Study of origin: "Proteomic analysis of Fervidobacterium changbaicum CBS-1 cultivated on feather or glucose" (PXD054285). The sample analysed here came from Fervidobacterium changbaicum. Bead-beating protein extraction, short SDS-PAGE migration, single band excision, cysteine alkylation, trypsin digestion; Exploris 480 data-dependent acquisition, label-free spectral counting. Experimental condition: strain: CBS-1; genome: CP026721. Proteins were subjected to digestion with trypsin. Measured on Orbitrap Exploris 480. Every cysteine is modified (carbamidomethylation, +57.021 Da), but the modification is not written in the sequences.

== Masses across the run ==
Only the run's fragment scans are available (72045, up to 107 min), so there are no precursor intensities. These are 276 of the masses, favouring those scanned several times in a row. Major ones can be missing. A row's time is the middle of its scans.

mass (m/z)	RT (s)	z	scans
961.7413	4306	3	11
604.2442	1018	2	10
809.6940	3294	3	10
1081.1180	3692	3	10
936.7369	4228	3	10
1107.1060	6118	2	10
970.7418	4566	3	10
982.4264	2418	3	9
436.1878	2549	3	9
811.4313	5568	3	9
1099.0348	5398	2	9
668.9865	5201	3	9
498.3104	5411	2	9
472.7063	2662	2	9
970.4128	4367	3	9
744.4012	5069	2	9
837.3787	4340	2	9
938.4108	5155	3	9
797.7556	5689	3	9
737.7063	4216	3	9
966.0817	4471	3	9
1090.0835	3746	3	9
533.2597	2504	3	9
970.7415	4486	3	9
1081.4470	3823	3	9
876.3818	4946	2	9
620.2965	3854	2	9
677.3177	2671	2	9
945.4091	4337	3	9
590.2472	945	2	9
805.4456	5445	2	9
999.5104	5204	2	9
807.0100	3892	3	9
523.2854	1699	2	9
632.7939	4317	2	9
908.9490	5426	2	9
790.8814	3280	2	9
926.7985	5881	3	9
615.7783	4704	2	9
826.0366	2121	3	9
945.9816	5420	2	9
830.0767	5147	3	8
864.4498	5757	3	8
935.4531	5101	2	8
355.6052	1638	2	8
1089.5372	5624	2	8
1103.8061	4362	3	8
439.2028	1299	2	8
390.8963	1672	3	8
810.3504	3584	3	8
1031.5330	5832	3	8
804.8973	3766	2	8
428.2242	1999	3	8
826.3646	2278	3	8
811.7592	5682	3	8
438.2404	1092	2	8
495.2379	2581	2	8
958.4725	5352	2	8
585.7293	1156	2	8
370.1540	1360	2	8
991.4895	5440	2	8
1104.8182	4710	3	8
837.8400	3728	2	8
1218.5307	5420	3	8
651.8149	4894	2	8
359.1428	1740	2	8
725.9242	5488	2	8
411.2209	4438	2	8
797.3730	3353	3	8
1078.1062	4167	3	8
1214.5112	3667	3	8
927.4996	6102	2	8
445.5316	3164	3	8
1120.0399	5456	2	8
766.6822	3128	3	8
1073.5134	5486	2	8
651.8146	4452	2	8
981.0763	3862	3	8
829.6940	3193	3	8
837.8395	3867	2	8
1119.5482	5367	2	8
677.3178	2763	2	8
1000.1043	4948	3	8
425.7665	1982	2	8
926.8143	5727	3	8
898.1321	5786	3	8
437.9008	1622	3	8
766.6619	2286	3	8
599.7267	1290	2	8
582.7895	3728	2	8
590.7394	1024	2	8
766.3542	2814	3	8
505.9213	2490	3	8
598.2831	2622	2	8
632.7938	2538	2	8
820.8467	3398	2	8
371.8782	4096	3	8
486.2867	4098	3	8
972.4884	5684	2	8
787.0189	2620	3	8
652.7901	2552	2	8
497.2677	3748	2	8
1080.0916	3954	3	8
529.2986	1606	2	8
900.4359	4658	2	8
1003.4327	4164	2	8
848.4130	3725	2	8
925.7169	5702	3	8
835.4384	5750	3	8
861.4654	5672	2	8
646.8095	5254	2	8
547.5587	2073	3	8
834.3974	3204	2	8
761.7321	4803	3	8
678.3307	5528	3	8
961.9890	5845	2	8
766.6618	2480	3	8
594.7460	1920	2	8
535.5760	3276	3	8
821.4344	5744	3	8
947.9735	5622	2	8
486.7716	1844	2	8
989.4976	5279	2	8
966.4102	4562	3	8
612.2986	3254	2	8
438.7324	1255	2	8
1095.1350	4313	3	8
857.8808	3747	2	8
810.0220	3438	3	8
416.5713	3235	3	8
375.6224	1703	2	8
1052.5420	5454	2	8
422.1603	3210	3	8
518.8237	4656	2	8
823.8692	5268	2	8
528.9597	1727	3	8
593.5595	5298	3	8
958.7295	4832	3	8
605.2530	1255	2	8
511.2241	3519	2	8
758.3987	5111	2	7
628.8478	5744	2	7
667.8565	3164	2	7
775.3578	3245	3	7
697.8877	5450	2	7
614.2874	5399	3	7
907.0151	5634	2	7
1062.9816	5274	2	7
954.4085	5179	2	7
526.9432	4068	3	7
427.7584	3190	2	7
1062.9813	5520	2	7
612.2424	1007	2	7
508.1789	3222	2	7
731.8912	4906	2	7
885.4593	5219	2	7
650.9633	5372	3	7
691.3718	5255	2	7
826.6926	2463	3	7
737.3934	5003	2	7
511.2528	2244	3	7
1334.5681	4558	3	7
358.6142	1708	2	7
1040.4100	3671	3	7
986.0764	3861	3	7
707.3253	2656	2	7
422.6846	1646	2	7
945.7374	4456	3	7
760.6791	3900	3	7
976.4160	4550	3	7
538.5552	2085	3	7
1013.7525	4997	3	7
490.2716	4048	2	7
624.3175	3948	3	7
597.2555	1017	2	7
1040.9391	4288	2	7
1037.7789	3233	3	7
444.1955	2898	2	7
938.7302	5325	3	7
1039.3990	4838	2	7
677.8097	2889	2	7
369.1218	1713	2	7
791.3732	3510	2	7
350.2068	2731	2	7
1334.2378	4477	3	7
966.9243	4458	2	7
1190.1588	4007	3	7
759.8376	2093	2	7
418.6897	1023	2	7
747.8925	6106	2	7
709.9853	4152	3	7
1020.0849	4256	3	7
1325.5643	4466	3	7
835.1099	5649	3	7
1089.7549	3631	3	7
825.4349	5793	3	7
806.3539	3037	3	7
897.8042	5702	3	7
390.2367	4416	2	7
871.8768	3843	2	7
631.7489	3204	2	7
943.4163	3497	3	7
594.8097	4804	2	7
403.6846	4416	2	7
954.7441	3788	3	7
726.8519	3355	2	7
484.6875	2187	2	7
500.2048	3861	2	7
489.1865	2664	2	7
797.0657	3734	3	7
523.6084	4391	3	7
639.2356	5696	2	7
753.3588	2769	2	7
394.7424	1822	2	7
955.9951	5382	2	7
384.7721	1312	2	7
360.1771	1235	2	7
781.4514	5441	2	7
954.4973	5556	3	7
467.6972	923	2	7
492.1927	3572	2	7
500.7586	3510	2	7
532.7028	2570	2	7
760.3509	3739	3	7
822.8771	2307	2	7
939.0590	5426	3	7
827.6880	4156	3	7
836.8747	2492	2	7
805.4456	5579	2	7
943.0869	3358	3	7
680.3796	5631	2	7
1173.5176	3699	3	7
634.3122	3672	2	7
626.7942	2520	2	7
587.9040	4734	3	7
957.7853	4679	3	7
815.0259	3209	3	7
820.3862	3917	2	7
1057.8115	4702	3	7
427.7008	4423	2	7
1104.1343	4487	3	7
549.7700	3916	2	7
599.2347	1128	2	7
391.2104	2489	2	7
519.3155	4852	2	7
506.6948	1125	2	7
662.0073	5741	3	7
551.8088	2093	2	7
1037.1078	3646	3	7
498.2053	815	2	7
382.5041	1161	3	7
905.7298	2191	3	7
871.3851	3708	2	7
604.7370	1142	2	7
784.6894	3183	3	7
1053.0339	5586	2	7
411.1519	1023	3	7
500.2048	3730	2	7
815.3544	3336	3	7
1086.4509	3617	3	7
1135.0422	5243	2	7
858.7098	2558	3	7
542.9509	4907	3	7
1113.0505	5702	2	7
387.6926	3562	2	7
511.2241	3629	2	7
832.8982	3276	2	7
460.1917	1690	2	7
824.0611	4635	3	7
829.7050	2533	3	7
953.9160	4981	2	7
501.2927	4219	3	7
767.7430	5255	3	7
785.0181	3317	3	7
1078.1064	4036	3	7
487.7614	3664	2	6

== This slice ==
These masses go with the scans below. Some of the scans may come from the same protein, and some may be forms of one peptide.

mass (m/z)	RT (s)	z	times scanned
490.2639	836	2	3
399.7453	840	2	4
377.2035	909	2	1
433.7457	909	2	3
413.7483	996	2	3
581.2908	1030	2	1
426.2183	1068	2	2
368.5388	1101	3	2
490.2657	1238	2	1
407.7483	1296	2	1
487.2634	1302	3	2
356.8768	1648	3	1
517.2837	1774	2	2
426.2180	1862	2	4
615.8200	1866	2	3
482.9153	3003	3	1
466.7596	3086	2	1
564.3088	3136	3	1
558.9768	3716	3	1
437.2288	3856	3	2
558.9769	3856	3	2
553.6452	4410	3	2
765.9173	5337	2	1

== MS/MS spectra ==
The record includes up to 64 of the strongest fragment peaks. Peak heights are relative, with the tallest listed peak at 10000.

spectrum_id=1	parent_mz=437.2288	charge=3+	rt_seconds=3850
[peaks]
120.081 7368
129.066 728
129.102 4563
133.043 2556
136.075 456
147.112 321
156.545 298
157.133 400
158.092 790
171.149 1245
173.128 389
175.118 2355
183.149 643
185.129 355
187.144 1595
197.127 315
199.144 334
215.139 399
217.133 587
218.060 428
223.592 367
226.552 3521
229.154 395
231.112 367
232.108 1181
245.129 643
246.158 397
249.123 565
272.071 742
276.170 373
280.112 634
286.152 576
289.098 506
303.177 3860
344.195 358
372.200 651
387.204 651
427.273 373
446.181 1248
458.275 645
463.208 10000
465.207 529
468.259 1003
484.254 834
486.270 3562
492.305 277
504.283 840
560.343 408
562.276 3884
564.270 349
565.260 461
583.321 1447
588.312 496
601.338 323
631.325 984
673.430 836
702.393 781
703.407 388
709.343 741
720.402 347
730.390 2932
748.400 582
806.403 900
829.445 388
Putative peptide: EFKVPFVCGAR
ID confidence: 0.99
From: Pyridoxal 5'-phosphate synthase subunit PdxS (pdxS, A0ABX5QT63)
Peak labels: 120.08 is imm F; 129.07 is internal GA; 133.04 is imm C(cam); 158.09 is y1-NH3; 175.12 is y1; 197.13 is internal VP; 217.13 is internal PF-CO; 218.06 is internal CG; 223.59 is y4-NH3^2; 232.11 is y4^2; 245.13 is internal PF; 246.16 is y2; 249.12 is a2; 276.17 is internal FK; 286.15 is y3-NH3; 289.10 is internal CGA; 303.18 is y3; 344.20 is internal VPF; 387.20 is b3-H2O; 446.18 is y4-NH3; 463.21 is y4; 486.27 is b4-H2O; 504.28 is b4; 562.28 is y5; 583.32 is b5-H2O; 601.34 is b5; 709.34 is y6; 720.40 is a6; 730.39 is b6-H2O; 748.40 is b6; 806.40 is y7

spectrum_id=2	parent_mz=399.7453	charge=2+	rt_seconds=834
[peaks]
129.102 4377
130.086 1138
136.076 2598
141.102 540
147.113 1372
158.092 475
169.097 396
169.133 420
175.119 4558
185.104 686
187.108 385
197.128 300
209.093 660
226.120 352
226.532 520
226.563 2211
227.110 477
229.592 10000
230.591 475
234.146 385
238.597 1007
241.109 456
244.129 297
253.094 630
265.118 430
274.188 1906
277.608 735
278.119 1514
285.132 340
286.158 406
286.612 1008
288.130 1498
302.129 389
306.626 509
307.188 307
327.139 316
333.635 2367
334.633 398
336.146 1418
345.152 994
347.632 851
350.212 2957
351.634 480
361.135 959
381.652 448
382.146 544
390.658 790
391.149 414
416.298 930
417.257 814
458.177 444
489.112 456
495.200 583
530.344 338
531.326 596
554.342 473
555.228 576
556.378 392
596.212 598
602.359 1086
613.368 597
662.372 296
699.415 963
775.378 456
Putative peptide: VPADIRK
ID confidence: 0.90
From: Pyridoxal 5'-phosphate synthase subunit PdxS (pdxS, A0ABX5QT63)
Peak labels: 129.10 is y1-H2O; 130.09 is y1-NH3; 147.11 is y1; 169.13 is a2; 197.13 is b2; 350.21 is y6^2; 416.30 is y3; 531.33 is y4; 602.36 is y5; 699.42 is y6

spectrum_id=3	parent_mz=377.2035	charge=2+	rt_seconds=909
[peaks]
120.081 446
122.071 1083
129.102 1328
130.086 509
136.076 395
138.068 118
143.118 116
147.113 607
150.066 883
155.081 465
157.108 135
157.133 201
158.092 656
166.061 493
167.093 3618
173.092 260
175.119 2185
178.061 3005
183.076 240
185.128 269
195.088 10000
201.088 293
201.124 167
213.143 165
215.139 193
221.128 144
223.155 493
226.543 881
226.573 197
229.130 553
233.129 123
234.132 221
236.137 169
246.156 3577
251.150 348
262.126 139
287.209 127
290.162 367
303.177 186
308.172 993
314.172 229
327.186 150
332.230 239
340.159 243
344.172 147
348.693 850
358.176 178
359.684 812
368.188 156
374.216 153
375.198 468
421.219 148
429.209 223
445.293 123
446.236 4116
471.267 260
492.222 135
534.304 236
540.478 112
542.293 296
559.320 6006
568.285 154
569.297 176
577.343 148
Putative peptide: GHIAEAR
ID confidence: 0.99
From: Pyridoxal 5'-phosphate synthase subunit PdxS (pdxS, A0ABX5QT63)
Peak labels: 157.11 is y1-H2O; 157.13 is internal IA-CO; 158.09 is y1-NH3; 167.09 is a2; 173.09 is internal AE-CO; 175.12 is y1; 183.08 is internal AE-H2O; 185.13 is internal IA; 195.09 is b2; 201.09 is internal AE; 223.16 is internal HI-CO; 229.13 is y2-NH3; 246.16 is y2; 251.15 is internal HI; 290.16 is b3-H2O; 308.17 is b3; 314.17 is internal IAE; 348.69 is y6^2; 358.18 is y3-NH3; 375.20 is y3; 429.21 is y4-NH3; 446.24 is y4; 542.29 is y5-NH3; 559.32 is y5

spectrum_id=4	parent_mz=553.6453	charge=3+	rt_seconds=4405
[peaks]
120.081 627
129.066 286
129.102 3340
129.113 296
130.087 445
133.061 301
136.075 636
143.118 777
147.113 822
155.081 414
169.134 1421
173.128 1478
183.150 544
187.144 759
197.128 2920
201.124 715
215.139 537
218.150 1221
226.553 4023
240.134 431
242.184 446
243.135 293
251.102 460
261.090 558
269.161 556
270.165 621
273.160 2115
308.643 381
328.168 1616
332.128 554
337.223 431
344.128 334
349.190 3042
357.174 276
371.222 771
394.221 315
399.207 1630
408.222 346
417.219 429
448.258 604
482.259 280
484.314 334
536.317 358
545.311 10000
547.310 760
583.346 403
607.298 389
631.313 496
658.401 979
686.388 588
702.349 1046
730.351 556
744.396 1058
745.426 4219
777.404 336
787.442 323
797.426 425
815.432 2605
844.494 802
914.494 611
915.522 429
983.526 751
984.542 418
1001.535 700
Putative peptide: IKEIMEAVSIPVMAK
ID confidence: 0.99
From: Pyridoxal 5'-phosphate synthase subunit PdxS (pdxS, A0ABX5QT63)
Peak labels: 129.10 is y1-H2O; 130.09 is y1-NH3; 147.11 is y1; 169.13 is internal PV-CO; 197.13 is internal PV; 201.12 is y2-NH3; 215.14 is internal EI-CO; 218.15 is y2; 242.18 is b2; 243.14 is internal EI; 261.09 is internal ME; 273.16 is y5^2; 328.17 is internal PVM; 332.13 is internal MEA; 349.19 is y3; 399.21 is internal PVMA; 408.22 is b7^2; 448.26 is y4; 484.31 is b4; 545.31 is y5; 658.40 is y6; 744.40 is b6; 745.43 is y7; 787.44 is a7; 797.43 is b7-H2O; 815.43 is b7; 844.49 is y8; 914.49 is b8; 915.52 is y9; 983.53 is b9-H2O; 1001.54 is b9

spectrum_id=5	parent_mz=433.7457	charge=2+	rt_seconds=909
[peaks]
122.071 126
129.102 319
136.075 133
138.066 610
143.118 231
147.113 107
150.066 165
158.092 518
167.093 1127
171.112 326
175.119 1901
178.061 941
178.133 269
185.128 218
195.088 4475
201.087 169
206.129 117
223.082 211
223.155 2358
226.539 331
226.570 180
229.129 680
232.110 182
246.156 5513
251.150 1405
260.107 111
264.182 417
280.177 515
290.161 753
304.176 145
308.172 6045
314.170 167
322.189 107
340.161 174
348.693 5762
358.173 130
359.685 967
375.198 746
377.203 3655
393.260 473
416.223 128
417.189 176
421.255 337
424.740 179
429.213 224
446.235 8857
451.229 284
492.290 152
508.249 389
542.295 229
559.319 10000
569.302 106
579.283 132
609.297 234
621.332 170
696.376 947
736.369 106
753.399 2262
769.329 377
Relative to scan 3, this peptide measures about 113.08 Da heavier. Shared peaks include scan 3's y1, y2, y3, y4, y5 and y6^2. Moved by the same mass: that scan's b2 to 308.17 (b3 here), b3 to 421.26 (b4 here).
Putative peptide: IGHIAEAR
ID confidence: 0.99
From: Pyridoxal 5'-phosphate synthase subunit PdxS (pdxS, A0ABX5QT63)
Peak labels: 143.12 is a2; 158.09 is y1-NH3; 167.09 is internal GH-CO; 171.11 is b2; 175.12 is y1; 185.13 is internal IA; 195.09 is internal GH; 201.09 is internal AE; 223.16 is internal HI-CO; 229.13 is y2-NH3; 246.16 is y2; 251.15 is internal HI; 280.18 is a3; 290.16 is b3-H2O; 308.17 is b3; 314.17 is internal IAE; 322.19 is internal HIA; 348.69 is y6^2; 358.17 is y3-NH3; 375.20 is y3; 377.20 is y7^2; 393.26 is a4; 421.26 is b4; 424.74 is parent-H2O^2; 429.21 is y4-NH3; 446.24 is y4; 451.23 is internal HIAE; 492.29 is b5; 542.30 is y5-NH3; 559.32 is y5; 621.33 is b6; 696.38 is y6; 736.37 is y7-NH3; 753.40 is y7

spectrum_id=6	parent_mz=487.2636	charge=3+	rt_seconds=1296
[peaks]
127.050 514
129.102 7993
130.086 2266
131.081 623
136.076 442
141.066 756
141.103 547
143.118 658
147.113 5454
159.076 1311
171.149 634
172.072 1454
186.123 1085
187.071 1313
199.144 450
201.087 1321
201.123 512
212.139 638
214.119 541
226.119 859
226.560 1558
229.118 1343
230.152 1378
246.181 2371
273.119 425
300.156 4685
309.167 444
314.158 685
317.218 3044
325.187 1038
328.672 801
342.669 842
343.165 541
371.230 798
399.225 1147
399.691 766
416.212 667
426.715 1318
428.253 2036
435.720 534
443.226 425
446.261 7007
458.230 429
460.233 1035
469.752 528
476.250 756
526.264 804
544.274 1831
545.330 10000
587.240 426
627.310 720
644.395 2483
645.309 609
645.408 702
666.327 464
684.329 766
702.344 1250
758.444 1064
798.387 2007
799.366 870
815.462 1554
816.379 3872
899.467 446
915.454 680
Putative peptide: TKGEAGTGNVVEAVK
ID confidence: 0.99
From: Pyridoxal 5'-phosphate synthase subunit PdxS (pdxS, A0ABX5QT63)
Peak labels: 129.10 is y1-H2O; 130.09 is y1-NH3; 131.08 is internal GT-CO; 141.07 is internal GT-H2O; 147.11 is y1; 159.08 is internal GT; 171.15 is internal VV-CO; 172.07 is internal GN; 186.12 is internal KG; 187.07 is internal GE; 199.14 is internal VV; 201.09 is internal EA; 201.12 is internal VE-CO; 212.14 is b2-H2O; 214.12 is internal NV; 229.12 is internal VE; 230.15 is b2; 246.18 is y2; 273.12 is internal TGN; 300.16 is internal VEA; 314.16 is b7-H2O^2; 317.22 is y3; 342.67 is b8-H2O^2; 343.17 is b8-NH3^2; 399.23 is y8-H2O^2; 399.69 is b9-H2O^2; 416.21 is b4; 428.25 is y4-H2O; 446.26 is y4; 458.23 is b10^2; 526.26 is b6-H2O; 544.27 is b6; 545.33 is y5; 627.31 is b7-H2O; 644.40 is y6; 684.33 is b8-H2O; 702.34 is b8; 758.44 is y7; 799.37 is b9-NH3; 815.46 is y8; 816.38 is b9; 915.45 is b10

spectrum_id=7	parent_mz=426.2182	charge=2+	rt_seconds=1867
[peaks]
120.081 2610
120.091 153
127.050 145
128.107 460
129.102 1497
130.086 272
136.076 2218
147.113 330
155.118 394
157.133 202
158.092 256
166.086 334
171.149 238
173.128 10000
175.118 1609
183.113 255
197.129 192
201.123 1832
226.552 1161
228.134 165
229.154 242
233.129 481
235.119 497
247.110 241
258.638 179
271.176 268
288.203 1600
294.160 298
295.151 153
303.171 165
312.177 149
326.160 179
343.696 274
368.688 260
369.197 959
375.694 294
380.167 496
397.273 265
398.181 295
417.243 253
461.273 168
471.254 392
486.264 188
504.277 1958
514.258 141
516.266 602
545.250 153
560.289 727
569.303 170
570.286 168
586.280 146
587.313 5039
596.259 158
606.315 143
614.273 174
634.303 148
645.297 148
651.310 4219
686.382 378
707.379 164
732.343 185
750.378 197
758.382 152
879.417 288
Putative peptide: TVM[Oxidation]SEIR
ID confidence: 0.99
From: Pyridoxal 5'-phosphate synthase subunit PdxS (pdxS, A0ABX5QT63)
Peak labels: 158.09 is y1-NH3; 173.13 is a2; 175.12 is y1; 183.11 is b2-H2O; 201.12 is b2; 247.11 is internal VM[Oxidation]; 271.18 is y2-NH3; 288.20 is y2; 294.16 is y5-CH4SO^2; 326.16 is y5^2; 343.70 is y6-CH4SO^2; 375.69 is y6^2; 417.24 is y3; 486.26 is y4-H2O; 504.28 is y4; 587.31 is y5-CH4SO; 651.31 is y5; 686.38 is y6-CH4SO; 750.38 is y6

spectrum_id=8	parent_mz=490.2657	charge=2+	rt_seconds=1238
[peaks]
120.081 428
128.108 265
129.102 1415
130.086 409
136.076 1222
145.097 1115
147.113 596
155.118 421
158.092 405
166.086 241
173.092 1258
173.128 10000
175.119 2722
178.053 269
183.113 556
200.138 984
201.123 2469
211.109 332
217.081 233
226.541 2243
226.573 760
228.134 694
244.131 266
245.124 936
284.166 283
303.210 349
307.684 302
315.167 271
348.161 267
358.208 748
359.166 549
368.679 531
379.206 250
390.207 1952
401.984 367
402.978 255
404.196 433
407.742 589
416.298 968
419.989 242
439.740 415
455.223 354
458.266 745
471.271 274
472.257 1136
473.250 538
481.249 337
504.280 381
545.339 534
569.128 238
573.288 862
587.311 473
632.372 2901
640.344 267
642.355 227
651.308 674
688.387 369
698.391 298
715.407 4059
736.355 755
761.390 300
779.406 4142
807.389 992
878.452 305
Against scan 7, the neutral mass is about 128.09 Da heavier. Recurring here: scan 7's b2. Shifted by that mass: scan 7's y1 to 303.21 (y2 here), y2 to 416.30 (y3 here), y3 to 545.34 (y4 here), y4 to 632.37 (y5 here), y5 to 779.41 (y6 here).
Putative peptide: TVM[Oxidation]SEIRK
ID confidence: 0.99
From: Pyridoxal 5'-phosphate synthase subunit PdxS (pdxS, A0ABX5QT63)
Peak labels: 129.10 is y1-H2O; 130.09 is y1-NH3; 147.11 is y1; 173.13 is a2; 183.11 is b2-H2O; 201.12 is b2; 217.08 is internal SE; 303.21 is y2; 307.68 is y5-H2O^2; 348.16 is b3; 358.21 is y6-CH4SO^2; 390.21 is y6^2; 407.74 is y7-CH4SO^2; 416.30 is y3; 439.74 is y7^2; 458.27 is parent-CH4SO^2; 545.34 is y4; 632.37 is y5; 715.41 is y6-CH4SO; 761.39 is y6-H2O; 779.41 is y6
Probable co-eluting peptide: TAAYGHFGR, charge 2, m/z 490.24; its peaks: 173.09 is b2; 175.12 is y1; 244.13 is b3; 379.21 is y3; 573.29 is y5; 736.36 is y6; 807.39 is y7

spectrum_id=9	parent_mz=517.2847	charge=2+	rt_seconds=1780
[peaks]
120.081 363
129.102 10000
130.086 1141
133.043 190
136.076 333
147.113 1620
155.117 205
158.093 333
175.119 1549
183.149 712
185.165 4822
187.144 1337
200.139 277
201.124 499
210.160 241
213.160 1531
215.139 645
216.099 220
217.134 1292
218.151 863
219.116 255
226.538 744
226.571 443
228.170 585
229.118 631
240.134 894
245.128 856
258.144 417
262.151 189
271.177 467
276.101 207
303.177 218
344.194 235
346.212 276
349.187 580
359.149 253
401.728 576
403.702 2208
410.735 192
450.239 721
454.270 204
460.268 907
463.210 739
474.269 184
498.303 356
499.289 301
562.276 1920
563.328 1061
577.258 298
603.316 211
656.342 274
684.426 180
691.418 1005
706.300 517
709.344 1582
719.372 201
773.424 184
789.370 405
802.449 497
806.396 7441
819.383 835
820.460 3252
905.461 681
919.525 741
Against scan 1, the neutral mass is about 276.11 Da lighter. Shared peaks include that scan's y1, y3, y4, y5, y6 and y7. Moved by the same mass: that scan's b4 to 228.17 (b2 here).
Putative peptide: KVPFVCGAR
ID confidence: 0.99
From: Pyridoxal 5'-phosphate synthase subunit PdxS (pdxS, A0ABX5QT63)
Peak labels: 120.08 is imm F; 133.04 is imm C(cam); 158.09 is y1-NH3; 175.12 is y1; 210.16 is b2-H2O; 228.17 is b2; 303.18 is y3; 344.19 is internal VPF; 403.70 is y7^2; 463.21 is y4; 562.28 is y5; 709.34 is y6; 789.37 is y7-NH3; 806.40 is y7; 905.46 is y8

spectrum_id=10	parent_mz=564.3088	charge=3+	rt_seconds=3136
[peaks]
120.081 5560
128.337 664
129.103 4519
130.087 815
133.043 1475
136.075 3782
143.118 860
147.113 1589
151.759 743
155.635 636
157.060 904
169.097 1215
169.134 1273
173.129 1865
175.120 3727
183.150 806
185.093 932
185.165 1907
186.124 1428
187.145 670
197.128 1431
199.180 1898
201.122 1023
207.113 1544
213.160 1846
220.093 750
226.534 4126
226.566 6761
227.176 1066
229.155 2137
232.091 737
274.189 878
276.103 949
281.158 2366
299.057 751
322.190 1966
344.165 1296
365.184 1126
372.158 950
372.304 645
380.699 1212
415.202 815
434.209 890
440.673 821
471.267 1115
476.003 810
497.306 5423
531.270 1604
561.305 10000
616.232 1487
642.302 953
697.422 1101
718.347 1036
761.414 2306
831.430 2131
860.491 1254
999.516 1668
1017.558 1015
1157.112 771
Putative peptide: IKEIM[Oxidation]EAVSIPVM[Oxidation]AK
ID confidence: 0.90
From: Pyridoxal 5'-phosphate synthase subunit PdxS (pdxS, A0ABX5QT63)
Peak labels: 129.10 is y1-H2O; 130.09 is y1-NH3; 147.11 is y1; 201.12 is y2-NH3; 281.16 is y5^2; 344.17 is internal PVM[Oxidation]; 365.18 is y3; 380.70 is b6^2; 415.20 is internal PVM[Oxidation]A; 497.31 is y5-CH4SO; 561.31 is y5; 697.42 is y7-CH4SO; 761.41 is y7; 831.43 is b7; 860.49 is y8; 999.52 is b9-H2O

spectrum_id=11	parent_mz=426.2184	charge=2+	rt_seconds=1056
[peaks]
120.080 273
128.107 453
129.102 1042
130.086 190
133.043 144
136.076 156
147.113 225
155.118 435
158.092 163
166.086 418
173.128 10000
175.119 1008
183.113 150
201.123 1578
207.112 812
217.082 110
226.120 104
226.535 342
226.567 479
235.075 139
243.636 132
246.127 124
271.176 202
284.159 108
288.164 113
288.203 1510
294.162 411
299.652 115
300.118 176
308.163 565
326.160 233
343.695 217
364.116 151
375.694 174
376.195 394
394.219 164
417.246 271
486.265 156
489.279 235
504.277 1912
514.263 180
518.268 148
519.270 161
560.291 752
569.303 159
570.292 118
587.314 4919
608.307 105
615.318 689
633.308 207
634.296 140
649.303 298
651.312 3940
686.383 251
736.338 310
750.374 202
Same precursor as scan 7, but 14 min earlier. The peaks in common include scan 7's y1, y2, y3, y4, y5, y5^2, y6 and y6^2.
Putative peptide: TVM[Oxidation]SEIR
ID confidence: 0.99
From: Pyridoxal 5'-phosphate synthase subunit PdxS (pdxS, A0ABX5QT63)
Peak labels: 158.09 is y1-NH3; 173.13 is a2; 175.12 is y1; 183.11 is b2-H2O; 201.12 is b2; 217.08 is internal SE; 235.08 is internal M[Oxidation]S; 243.64 is y4-H2O^2; 271.18 is y2-NH3; 284.16 is b3-CH4SO; 288.20 is y2; 294.16 is y5-CH4SO^2; 326.16 is y5^2; 343.70 is y6-CH4SO^2; 364.12 is internal M[Oxidation]SE; 375.69 is y6^2; 394.22 is parent-CH4SO^2; 417.25 is y3; 486.27 is y4-H2O; 504.28 is y4; 587.31 is y5-CH4SO; 633.31 is y5-H2O; 651.31 is y5; 686.38 is y6-CH4SO; 750.37 is y6

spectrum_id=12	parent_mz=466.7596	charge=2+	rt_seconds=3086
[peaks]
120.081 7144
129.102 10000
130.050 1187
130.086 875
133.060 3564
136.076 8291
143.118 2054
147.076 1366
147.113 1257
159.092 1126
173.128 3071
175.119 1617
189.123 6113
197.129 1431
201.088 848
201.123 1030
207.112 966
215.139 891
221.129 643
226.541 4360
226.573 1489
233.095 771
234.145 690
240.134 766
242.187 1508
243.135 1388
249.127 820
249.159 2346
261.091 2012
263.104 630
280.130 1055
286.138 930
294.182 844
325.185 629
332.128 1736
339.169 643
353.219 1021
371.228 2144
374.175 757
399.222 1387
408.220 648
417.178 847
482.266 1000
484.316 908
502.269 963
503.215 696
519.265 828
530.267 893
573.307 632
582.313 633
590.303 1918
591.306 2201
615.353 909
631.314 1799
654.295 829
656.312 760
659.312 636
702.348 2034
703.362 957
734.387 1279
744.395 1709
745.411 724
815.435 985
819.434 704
Compared with scan 4, this peptide measures about 726.41 Da lighter. The peaks in common include scan 4's b2, b4, b6, b7 and b7^2.
Putative peptide: IKEIMEAV
ID confidence: 0.99
From: Pyridoxal 5'-phosphate synthase subunit PdxS (pdxS, A0ABX5QT63)
Peak labels: 189.12 is y2; 234.15 is b4-NH3^2; 242.19 is b2; 353.22 is b3-H2O; 371.23 is b3; 408.22 is b7^2; 484.32 is b4; 615.35 is b5; 744.40 is b6; 815.44 is b7; 819.43 is y7

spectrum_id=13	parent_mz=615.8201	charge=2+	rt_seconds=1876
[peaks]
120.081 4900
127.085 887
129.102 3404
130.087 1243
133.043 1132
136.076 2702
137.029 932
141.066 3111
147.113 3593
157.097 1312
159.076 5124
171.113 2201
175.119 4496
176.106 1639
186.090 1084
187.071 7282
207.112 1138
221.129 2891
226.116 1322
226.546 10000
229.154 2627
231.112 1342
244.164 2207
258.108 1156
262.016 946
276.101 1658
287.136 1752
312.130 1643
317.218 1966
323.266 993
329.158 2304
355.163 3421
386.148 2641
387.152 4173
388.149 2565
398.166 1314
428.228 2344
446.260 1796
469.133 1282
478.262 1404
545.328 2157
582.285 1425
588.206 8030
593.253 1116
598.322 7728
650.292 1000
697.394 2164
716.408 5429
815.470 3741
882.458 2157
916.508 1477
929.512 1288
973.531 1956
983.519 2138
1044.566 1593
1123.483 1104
Compared with scan 6, this peptide measures about 229.14 Da lighter. Recurring here: that scan's y1, y3, y4 and y5. Shifted by that mass: scan 6's b4 to 187.07 (b2 here).
Putative peptide: GEAGTGNVVEAVK
ID confidence: 0.99
From: Pyridoxal 5'-phosphate synthase subunit PdxS (pdxS, A0ABX5QT63)
Peak labels: 129.10 is y1-H2O; 130.09 is y1-NH3; 147.11 is y1; 159.08 is a2; 187.07 is b2; 229.15 is y2-NH3; 258.11 is b3; 287.14 is internal AGTG; 317.22 is y3; 398.17 is b5-H2O; 446.26 is y4; 478.26 is y10-H2O^2; 545.33 is y5; 916.51 is y9; 973.53 is y10; 1044.57 is y11

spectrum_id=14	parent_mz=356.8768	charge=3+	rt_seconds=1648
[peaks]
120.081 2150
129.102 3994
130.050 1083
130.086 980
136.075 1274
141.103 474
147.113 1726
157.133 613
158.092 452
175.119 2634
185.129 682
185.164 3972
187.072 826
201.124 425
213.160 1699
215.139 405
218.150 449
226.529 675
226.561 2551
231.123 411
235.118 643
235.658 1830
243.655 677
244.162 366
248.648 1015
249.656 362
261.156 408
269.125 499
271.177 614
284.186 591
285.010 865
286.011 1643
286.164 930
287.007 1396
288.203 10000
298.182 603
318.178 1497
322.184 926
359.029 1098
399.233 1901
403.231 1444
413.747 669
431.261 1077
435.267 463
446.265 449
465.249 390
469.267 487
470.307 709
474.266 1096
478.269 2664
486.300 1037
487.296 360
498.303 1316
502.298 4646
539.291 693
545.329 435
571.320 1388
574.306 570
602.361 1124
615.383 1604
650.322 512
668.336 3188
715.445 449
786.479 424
Putative peptide: LERVPADIR
ID confidence: 0.99
From: Pyridoxal 5'-phosphate synthase subunit PdxS (pdxS, A0ABX5QT63)
Peak labels: 158.09 is y1-NH3; 175.12 is y1; 215.14 is a2; 249.66 is b4^2; 271.18 is y2-NH3; 286.16 is y5^2; 288.20 is y2; 298.18 is b5^2; 399.23 is b3; 403.23 is y3; 413.75 is y7^2; 469.27 is y8-H2O^2; 470.31 is a4; 474.27 is y4; 478.27 is y8^2; 498.30 is b4; 571.32 is y5

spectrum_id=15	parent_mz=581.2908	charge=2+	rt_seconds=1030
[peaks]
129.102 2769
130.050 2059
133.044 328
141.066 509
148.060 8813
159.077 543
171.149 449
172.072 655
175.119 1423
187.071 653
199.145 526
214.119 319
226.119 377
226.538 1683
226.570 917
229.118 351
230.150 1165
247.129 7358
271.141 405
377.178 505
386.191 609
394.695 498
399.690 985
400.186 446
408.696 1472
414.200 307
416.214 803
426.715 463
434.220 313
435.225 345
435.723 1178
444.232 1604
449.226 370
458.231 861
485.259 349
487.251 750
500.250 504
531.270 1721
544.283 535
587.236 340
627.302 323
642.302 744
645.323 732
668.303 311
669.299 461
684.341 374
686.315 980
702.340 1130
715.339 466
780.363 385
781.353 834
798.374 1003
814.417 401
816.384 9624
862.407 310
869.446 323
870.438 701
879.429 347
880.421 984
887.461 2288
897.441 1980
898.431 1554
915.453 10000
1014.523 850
Compared with scan 6, the neutral mass is about 298.20 Da lighter. Shared peaks include that scan's b2, b4, b8, b9, b10 and b10^2. Moved by the same mass: that scan's y4 to 148.06 (y1 here), y5 to 247.13 (y2 here).
Putative peptide: TKGEAGTGNVVE
ID confidence: 0.99
From: Pyridoxal 5'-phosphate synthase subunit PdxS (pdxS, A0ABX5QT63)
Peak labels: 130.05 is y1-H2O; 141.07 is internal GT-H2O; 148.06 is y1; 159.08 is internal GT; 171.15 is internal VV-CO; 172.07 is internal GN; 187.07 is internal GE; 199.15 is internal VV; 214.12 is internal NV; 229.12 is y2-H2O; 230.15 is b2; 247.13 is y2; 271.14 is internal GNV; 399.69 is b9-H2O^2; 400.19 is b9-NH3^2; 408.70 is b9^2; 416.21 is b4; 449.23 is b10-H2O^2; 458.23 is b10^2; 487.25 is b5; 645.32 is b7; 702.34 is b8; 798.37 is b9-H2O; 816.38 is b9; 887.46 is a10; 897.44 is b10-H2O; 898.43 is b10-NH3; 915.45 is b10; 1014.52 is b11

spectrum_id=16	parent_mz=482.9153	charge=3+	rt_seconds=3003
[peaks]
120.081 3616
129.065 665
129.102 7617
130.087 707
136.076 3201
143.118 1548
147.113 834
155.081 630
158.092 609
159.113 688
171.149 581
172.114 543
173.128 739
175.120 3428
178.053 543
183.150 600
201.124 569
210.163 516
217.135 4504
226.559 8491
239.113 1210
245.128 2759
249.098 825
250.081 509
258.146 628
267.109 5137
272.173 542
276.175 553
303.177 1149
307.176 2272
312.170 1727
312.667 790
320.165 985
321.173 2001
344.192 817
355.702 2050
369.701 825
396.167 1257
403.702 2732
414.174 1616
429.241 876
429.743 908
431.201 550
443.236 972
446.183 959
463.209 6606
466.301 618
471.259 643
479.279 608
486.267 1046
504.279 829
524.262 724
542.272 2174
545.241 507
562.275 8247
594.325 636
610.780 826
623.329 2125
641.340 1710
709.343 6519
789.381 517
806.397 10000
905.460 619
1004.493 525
Compared with scan 1, this peptide measures about 137.06 Da heavier. Shared peaks include scan 1's y1, y3, y4, y5, y6 and y7. Shifted by that mass: that scan's b4 to 641.34 (b5 here).
Putative peptide: HEFKVPFVCGAR
ID confidence: 0.99
From: Pyridoxal 5'-phosphate synthase subunit PdxS (pdxS, A0ABX5QT63)
Peak labels: 120.08 is imm F; 129.07 is internal GA; 158.09 is y1-NH3; 175.12 is y1; 217.14 is internal PF-CO; 239.11 is a2; 245.13 is internal PF; 249.10 is b2-H2O; 267.11 is b2; 303.18 is y3; 312.17 is b5-H2O^2; 321.17 is b5^2; 369.70 is b6^2; 396.17 is b3-H2O; 403.70 is y7^2; 414.17 is b3; 443.24 is b7^2; 446.18 is y4-NH3; 463.21 is y4; 504.28 is internal EFKV; 524.26 is b4-H2O; 542.27 is b4; 562.28 is y5; 623.33 is b5-H2O; 641.34 is b5; 709.34 is y6; 806.40 is y7; 905.46 is y8

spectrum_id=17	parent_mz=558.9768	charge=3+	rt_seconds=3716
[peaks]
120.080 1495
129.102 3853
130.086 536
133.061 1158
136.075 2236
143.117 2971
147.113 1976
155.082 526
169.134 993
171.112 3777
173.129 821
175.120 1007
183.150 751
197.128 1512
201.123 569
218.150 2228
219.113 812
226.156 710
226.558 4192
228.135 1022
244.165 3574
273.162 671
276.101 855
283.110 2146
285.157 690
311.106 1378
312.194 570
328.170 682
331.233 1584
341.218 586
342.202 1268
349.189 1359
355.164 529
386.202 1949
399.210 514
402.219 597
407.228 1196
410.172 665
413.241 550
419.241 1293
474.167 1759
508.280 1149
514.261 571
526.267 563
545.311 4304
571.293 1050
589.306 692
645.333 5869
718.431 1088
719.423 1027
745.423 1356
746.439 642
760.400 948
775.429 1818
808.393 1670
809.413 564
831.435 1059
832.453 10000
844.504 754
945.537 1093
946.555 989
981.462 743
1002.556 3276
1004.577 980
Compared with scan 10, the neutral mass is about 16.00 Da lighter. Shared peaks include scan 10's b7 and y1. Moved by the same mass, divided by the ion's charge: that scan's y3 to 349.19, y5 to 545.31, y5^2 to 273.16, y7 to 745.42, y8 to 844.50.
Putative peptide: IKEIM[Oxidation]EAVSIPVMAK
ID confidence: 0.99
From: Pyridoxal 5'-phosphate synthase subunit PdxS (pdxS, A0ABX5QT63)
Peak labels: 129.10 is y1-H2O; 130.09 is y1-NH3; 147.11 is y1; 201.12 is y2-NH3; 218.15 is y2; 273.16 is y5^2; 349.19 is y3; 545.31 is y5; 745.42 is y7; 760.40 is b6; 831.44 is b7; 844.50 is y8
Probable co-eluting peptide: LGIGGPITYPK, charge 2, m/z 558.33; its peaks: 171.11 is b2; 244.17 is y2; 341.22 is b4; 407.23 is y3; 508.28 is y4; 775.43 is y7; 832.45 is y8; 945.54 is y9; 1002.56 is y10

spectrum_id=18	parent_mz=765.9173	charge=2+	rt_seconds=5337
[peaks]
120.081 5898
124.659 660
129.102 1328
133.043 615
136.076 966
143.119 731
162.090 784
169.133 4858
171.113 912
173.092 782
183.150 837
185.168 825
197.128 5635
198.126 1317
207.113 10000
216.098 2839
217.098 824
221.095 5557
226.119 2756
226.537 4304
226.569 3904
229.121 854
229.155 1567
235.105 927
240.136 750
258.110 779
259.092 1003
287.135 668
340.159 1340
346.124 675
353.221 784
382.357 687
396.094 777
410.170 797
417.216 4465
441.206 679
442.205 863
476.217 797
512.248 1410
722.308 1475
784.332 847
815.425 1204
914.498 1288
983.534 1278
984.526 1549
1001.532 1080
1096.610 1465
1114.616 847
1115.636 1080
Relative to scan 4, the neutral mass is about 128.09 Da lighter. Shared peaks include that scan's b7, b8 and b9. Moved by the same mass: that scan's y3 to 221.10 (y2 here), y5 to 417.22 (y4 here).
Putative peptide: IKEIMEAVSIPVMA
ID confidence: 0.90
From: Pyridoxal 5'-phosphate synthase subunit PdxS (pdxS, A0ABX5QT63)
Peak labels: 221.10 is y2; 353.22 is b3-H2O; 417.22 is y4; 815.43 is b7; 914.50 is b8; 1001.53 is b9; 1096.61 is b10-H2O; 1114.62 is b10

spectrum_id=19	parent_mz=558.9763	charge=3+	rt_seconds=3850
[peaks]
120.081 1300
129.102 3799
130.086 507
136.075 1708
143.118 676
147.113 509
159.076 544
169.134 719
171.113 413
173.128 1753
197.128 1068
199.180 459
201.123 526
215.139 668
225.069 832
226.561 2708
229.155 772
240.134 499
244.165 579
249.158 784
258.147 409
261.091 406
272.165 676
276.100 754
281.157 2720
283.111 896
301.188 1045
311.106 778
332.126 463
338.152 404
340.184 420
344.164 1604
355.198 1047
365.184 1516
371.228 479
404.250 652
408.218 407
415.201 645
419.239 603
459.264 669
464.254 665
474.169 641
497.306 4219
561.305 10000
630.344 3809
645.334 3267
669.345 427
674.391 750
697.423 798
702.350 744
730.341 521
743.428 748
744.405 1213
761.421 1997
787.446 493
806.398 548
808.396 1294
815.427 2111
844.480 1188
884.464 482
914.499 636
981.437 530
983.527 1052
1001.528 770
Compared with scan 10, the neutral mass is about 16.00 Da lighter. Recurring here: scan 10's y1, y3, y5, y5^2 and y7. Moved by the same mass: that scan's b7 to 815.43.
Putative peptide: IKEIMEAVSIPVM[Oxidation]AK
ID confidence: 0.99
From: Pyridoxal 5'-phosphate synthase subunit PdxS (pdxS, A0ABX5QT63)
Peak labels: 129.10 is y1-H2O; 130.09 is y1-NH3; 147.11 is y1; 201.12 is y2-NH3; 240.13 is internal AVS-H2O; 249.16 is y5-CH4SO^2; 258.15 is internal AVS; 281.16 is y5^2; 301.19 is y3-CH4SO; 332.13 is internal MEA; 344.16 is internal PVM[Oxidation]; 365.18 is y3; 371.23 is b3; 408.22 is b7^2; 415.20 is internal PVM[Oxidation]A; 464.25 is y4; 497.31 is y5-CH4SO; 561.31 is y5; 674.39 is y6; 697.42 is y7-CH4SO; 744.41 is b6; 761.42 is y7; 815.43 is b7; 914.50 is b8; 983.53 is b9-H2O; 1001.53 is b9
Probable co-eluting peptide: M[Oxidation]YYPEPFR, charge 2, m/z 559.75; its peaks: 311.11 is b2; 419.24 is y3; 474.17 is b3; 645.33 is y5; 808.40 is y6

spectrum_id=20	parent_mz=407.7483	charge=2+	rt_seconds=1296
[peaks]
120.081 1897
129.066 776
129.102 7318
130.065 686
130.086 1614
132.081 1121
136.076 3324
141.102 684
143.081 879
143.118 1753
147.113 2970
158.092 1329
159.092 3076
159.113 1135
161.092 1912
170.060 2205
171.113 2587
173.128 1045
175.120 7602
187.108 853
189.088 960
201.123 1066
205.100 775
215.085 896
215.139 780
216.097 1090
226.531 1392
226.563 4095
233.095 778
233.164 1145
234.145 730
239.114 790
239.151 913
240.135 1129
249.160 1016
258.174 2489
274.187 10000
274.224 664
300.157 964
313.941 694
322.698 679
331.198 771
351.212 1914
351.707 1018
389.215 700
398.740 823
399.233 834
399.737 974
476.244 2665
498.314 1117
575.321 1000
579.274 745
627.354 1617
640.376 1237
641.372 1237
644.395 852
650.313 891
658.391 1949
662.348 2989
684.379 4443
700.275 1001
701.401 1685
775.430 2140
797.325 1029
Putative peptide: LGEALRR
ID confidence: 0.80
From: Pyridoxal 5'-phosphate synthase subunit PdxS (pdxS, A0ABX5QT63), if the peptide is right
Peak labels: 143.12 is a2; 158.09 is y1-NH3; 171.11 is b2; 175.12 is y1; 258.17 is y4^2; 300.16 is b3; 322.70 is y5^2; 351.21 is y6^2; 398.74 is parent-H2O^2; 399.23 is parent-NH3^2; 498.31 is y4-NH3; 627.35 is y5-NH3; 640.38 is b6; 644.40 is y5; 684.38 is y6-NH3; 701.40 is y6

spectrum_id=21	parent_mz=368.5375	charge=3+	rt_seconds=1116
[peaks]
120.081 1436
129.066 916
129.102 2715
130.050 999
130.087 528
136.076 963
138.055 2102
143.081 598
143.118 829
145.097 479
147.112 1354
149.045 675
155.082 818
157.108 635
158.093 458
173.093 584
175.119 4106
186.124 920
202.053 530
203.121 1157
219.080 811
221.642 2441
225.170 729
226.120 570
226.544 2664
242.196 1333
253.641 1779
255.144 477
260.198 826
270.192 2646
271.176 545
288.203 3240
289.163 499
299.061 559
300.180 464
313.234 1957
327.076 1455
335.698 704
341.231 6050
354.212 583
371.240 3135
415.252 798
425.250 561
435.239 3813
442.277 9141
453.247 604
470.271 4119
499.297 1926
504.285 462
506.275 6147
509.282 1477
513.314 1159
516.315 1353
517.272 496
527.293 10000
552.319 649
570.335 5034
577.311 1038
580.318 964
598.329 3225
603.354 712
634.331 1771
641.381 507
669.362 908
Putative peptide: RIAEGAAM[Oxidation]IR
ID confidence: 0.99
From: Pyridoxal 5'-phosphate synthase subunit PdxS (pdxS, A0ABX5QT63)
Peak labels: 129.07 is internal GA; 143.08 is internal AA; 157.11 is y1-H2O; 158.09 is y1-NH3; 175.12 is y1; 219.08 is internal AM[Oxidation]; 221.64 is y4-CH4SO^2; 242.20 is a2; 253.64 is y4^2; 255.14 is b5-H2O^2; 270.19 is b2; 271.18 is y2-NH3; 288.20 is y2; 289.16 is y5^2; 313.23 is a3; 341.23 is b3; 371.24 is y3-CH4SO; 435.24 is y3; 442.28 is a4; 453.25 is b4-NH3; 470.27 is b4; 499.30 is a5; 506.28 is y4; 509.28 is b5-H2O; 513.31 is y5-CH4SO; 527.29 is b5; 570.34 is a6; 577.31 is y5; 580.32 is b6-H2O; 598.33 is b6; 634.33 is y6; 669.36 is b7

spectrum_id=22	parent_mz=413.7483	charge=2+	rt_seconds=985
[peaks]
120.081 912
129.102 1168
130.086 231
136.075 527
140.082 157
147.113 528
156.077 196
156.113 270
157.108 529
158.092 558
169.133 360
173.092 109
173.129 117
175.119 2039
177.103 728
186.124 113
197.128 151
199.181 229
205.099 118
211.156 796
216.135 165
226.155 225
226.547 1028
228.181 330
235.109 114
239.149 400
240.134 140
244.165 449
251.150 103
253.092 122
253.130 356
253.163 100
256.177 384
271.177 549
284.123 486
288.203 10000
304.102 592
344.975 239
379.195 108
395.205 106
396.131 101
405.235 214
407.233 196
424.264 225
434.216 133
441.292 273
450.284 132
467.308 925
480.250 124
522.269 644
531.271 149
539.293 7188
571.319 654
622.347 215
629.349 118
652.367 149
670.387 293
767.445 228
Against scan 14, the neutral mass is about 242.13 Da lighter. The peaks in common include scan 14's y1, y2 and y5. Moved by the same mass: that scan's b4 to 256.18 (b2 here).
Putative peptide: RVPADIR
ID confidence: 0.98
From: Pyridoxal 5'-phosphate synthase subunit PdxS (pdxS, A0ABX5QT63)
Peak labels: 157.11 is y1-H2O; 158.09 is y1-NH3; 169.13 is internal VP-CO; 175.12 is y1; 197.13 is internal VP; 228.18 is a2; 239.15 is b2-NH3; 256.18 is b2; 271.18 is y2-NH3; 284.12 is internal PAD; 288.20 is y2; 405.24 is parent-NH3^2; 424.26 is b4; 522.27 is b5-NH3; 539.29 is b5; 571.32 is y5; 670.39 is y6

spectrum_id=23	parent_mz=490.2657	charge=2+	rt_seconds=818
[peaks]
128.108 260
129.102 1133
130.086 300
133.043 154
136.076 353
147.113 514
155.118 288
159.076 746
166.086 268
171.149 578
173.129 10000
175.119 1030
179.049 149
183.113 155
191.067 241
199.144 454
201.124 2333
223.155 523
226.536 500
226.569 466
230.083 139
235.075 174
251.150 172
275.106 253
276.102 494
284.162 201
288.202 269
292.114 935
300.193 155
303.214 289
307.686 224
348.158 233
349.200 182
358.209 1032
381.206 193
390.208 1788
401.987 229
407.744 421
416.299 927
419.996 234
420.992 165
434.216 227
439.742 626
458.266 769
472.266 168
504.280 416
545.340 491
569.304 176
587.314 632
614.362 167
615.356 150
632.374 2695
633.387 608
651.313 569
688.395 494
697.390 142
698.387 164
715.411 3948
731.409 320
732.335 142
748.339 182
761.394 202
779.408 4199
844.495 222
The same precursor as scan 8, but 7 min earlier. Shared peaks include that scan's y1, y2, y3, y4, y5, y6, y6^2 and y7^2.
Putative peptide: TVM[Oxidation]SEIRK
ID confidence: 0.99
From: Pyridoxal 5'-phosphate synthase subunit PdxS (pdxS, A0ABX5QT63)
Peak labels: 129.10 is y1-H2O; 130.09 is y1-NH3; 147.11 is y1; 173.13 is a2; 183.11 is b2-H2O; 201.12 is b2; 235.08 is internal M[Oxidation]S; 284.16 is b3-CH4SO; 303.21 is y2; 307.69 is y5-H2O^2; 348.16 is b3; 358.21 is y6-CH4SO^2; 381.21 is y6-H2O^2; 390.21 is y6^2; 407.74 is y7-CH4SO^2; 416.30 is y3; 439.74 is y7^2; 458.27 is parent-CH4SO^2; 545.34 is y4; 614.36 is y5-H2O; 632.37 is y5; 715.41 is y6-CH4SO; 761.39 is y6-H2O; 779.41 is y6

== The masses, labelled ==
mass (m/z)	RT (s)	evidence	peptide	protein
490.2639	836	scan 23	TVM[Oxidation]SEIRK	pdxS
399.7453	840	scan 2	VPADIRK	pdxS
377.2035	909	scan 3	GHIAEAR	pdxS
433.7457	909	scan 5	IGHIAEAR	pdxS
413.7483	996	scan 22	RVPADIR	pdxS
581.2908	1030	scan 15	TKGEAGTGNVVE	pdxS
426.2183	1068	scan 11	TVM[Oxidation]SEIR	pdxS
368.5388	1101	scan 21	RIAEGAAM[Oxidation]IR	pdxS
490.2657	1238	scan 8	TVM[Oxidation]SEIRK	pdxS
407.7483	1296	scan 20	LGEALRR (uncertain)	pdxS, if the peptide is right
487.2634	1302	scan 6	TKGEAGTGNVVEAVK	pdxS
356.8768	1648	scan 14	LERVPADIR	pdxS
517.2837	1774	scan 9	KVPFVCGAR	pdxS
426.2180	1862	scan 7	TVM[Oxidation]SEIR	pdxS
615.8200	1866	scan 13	GEAGTGNVVEAVK	pdxS
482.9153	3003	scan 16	HEFKVPFVCGAR	pdxS
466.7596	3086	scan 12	IKEIMEAV	pdxS
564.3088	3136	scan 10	IKEIM[Oxidation]EAVSIPVM[Oxidation]AK	pdxS
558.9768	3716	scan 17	IKEIM[Oxidation]EAVSIPVMAK	pdxS
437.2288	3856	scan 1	EFKVPFVCGAR	pdxS
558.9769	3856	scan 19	IKEIMEAVSIPVM[Oxidation]AK	pdxS
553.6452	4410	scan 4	IKEIMEAVSIPVMAK	pdxS
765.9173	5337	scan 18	IKEIMEAVSIPVMA	pdxS

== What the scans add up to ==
- Scans 1, 2, 3, 4, 5, 6, 7, 8, 9, 10, 11, 12, 13, 14, 15, 16, 17, 18, 19, 21, 22 and 23: 17 peptides of Pyridoxal 5'-phosphate synthase subunit PdxS (pdxS, A0ABX5QT63). These scans cover residues 44-53, 66-80, 83-90, 118-129, 137-161 and 165-172 of its 291 residues. Scan 20 may belong here too.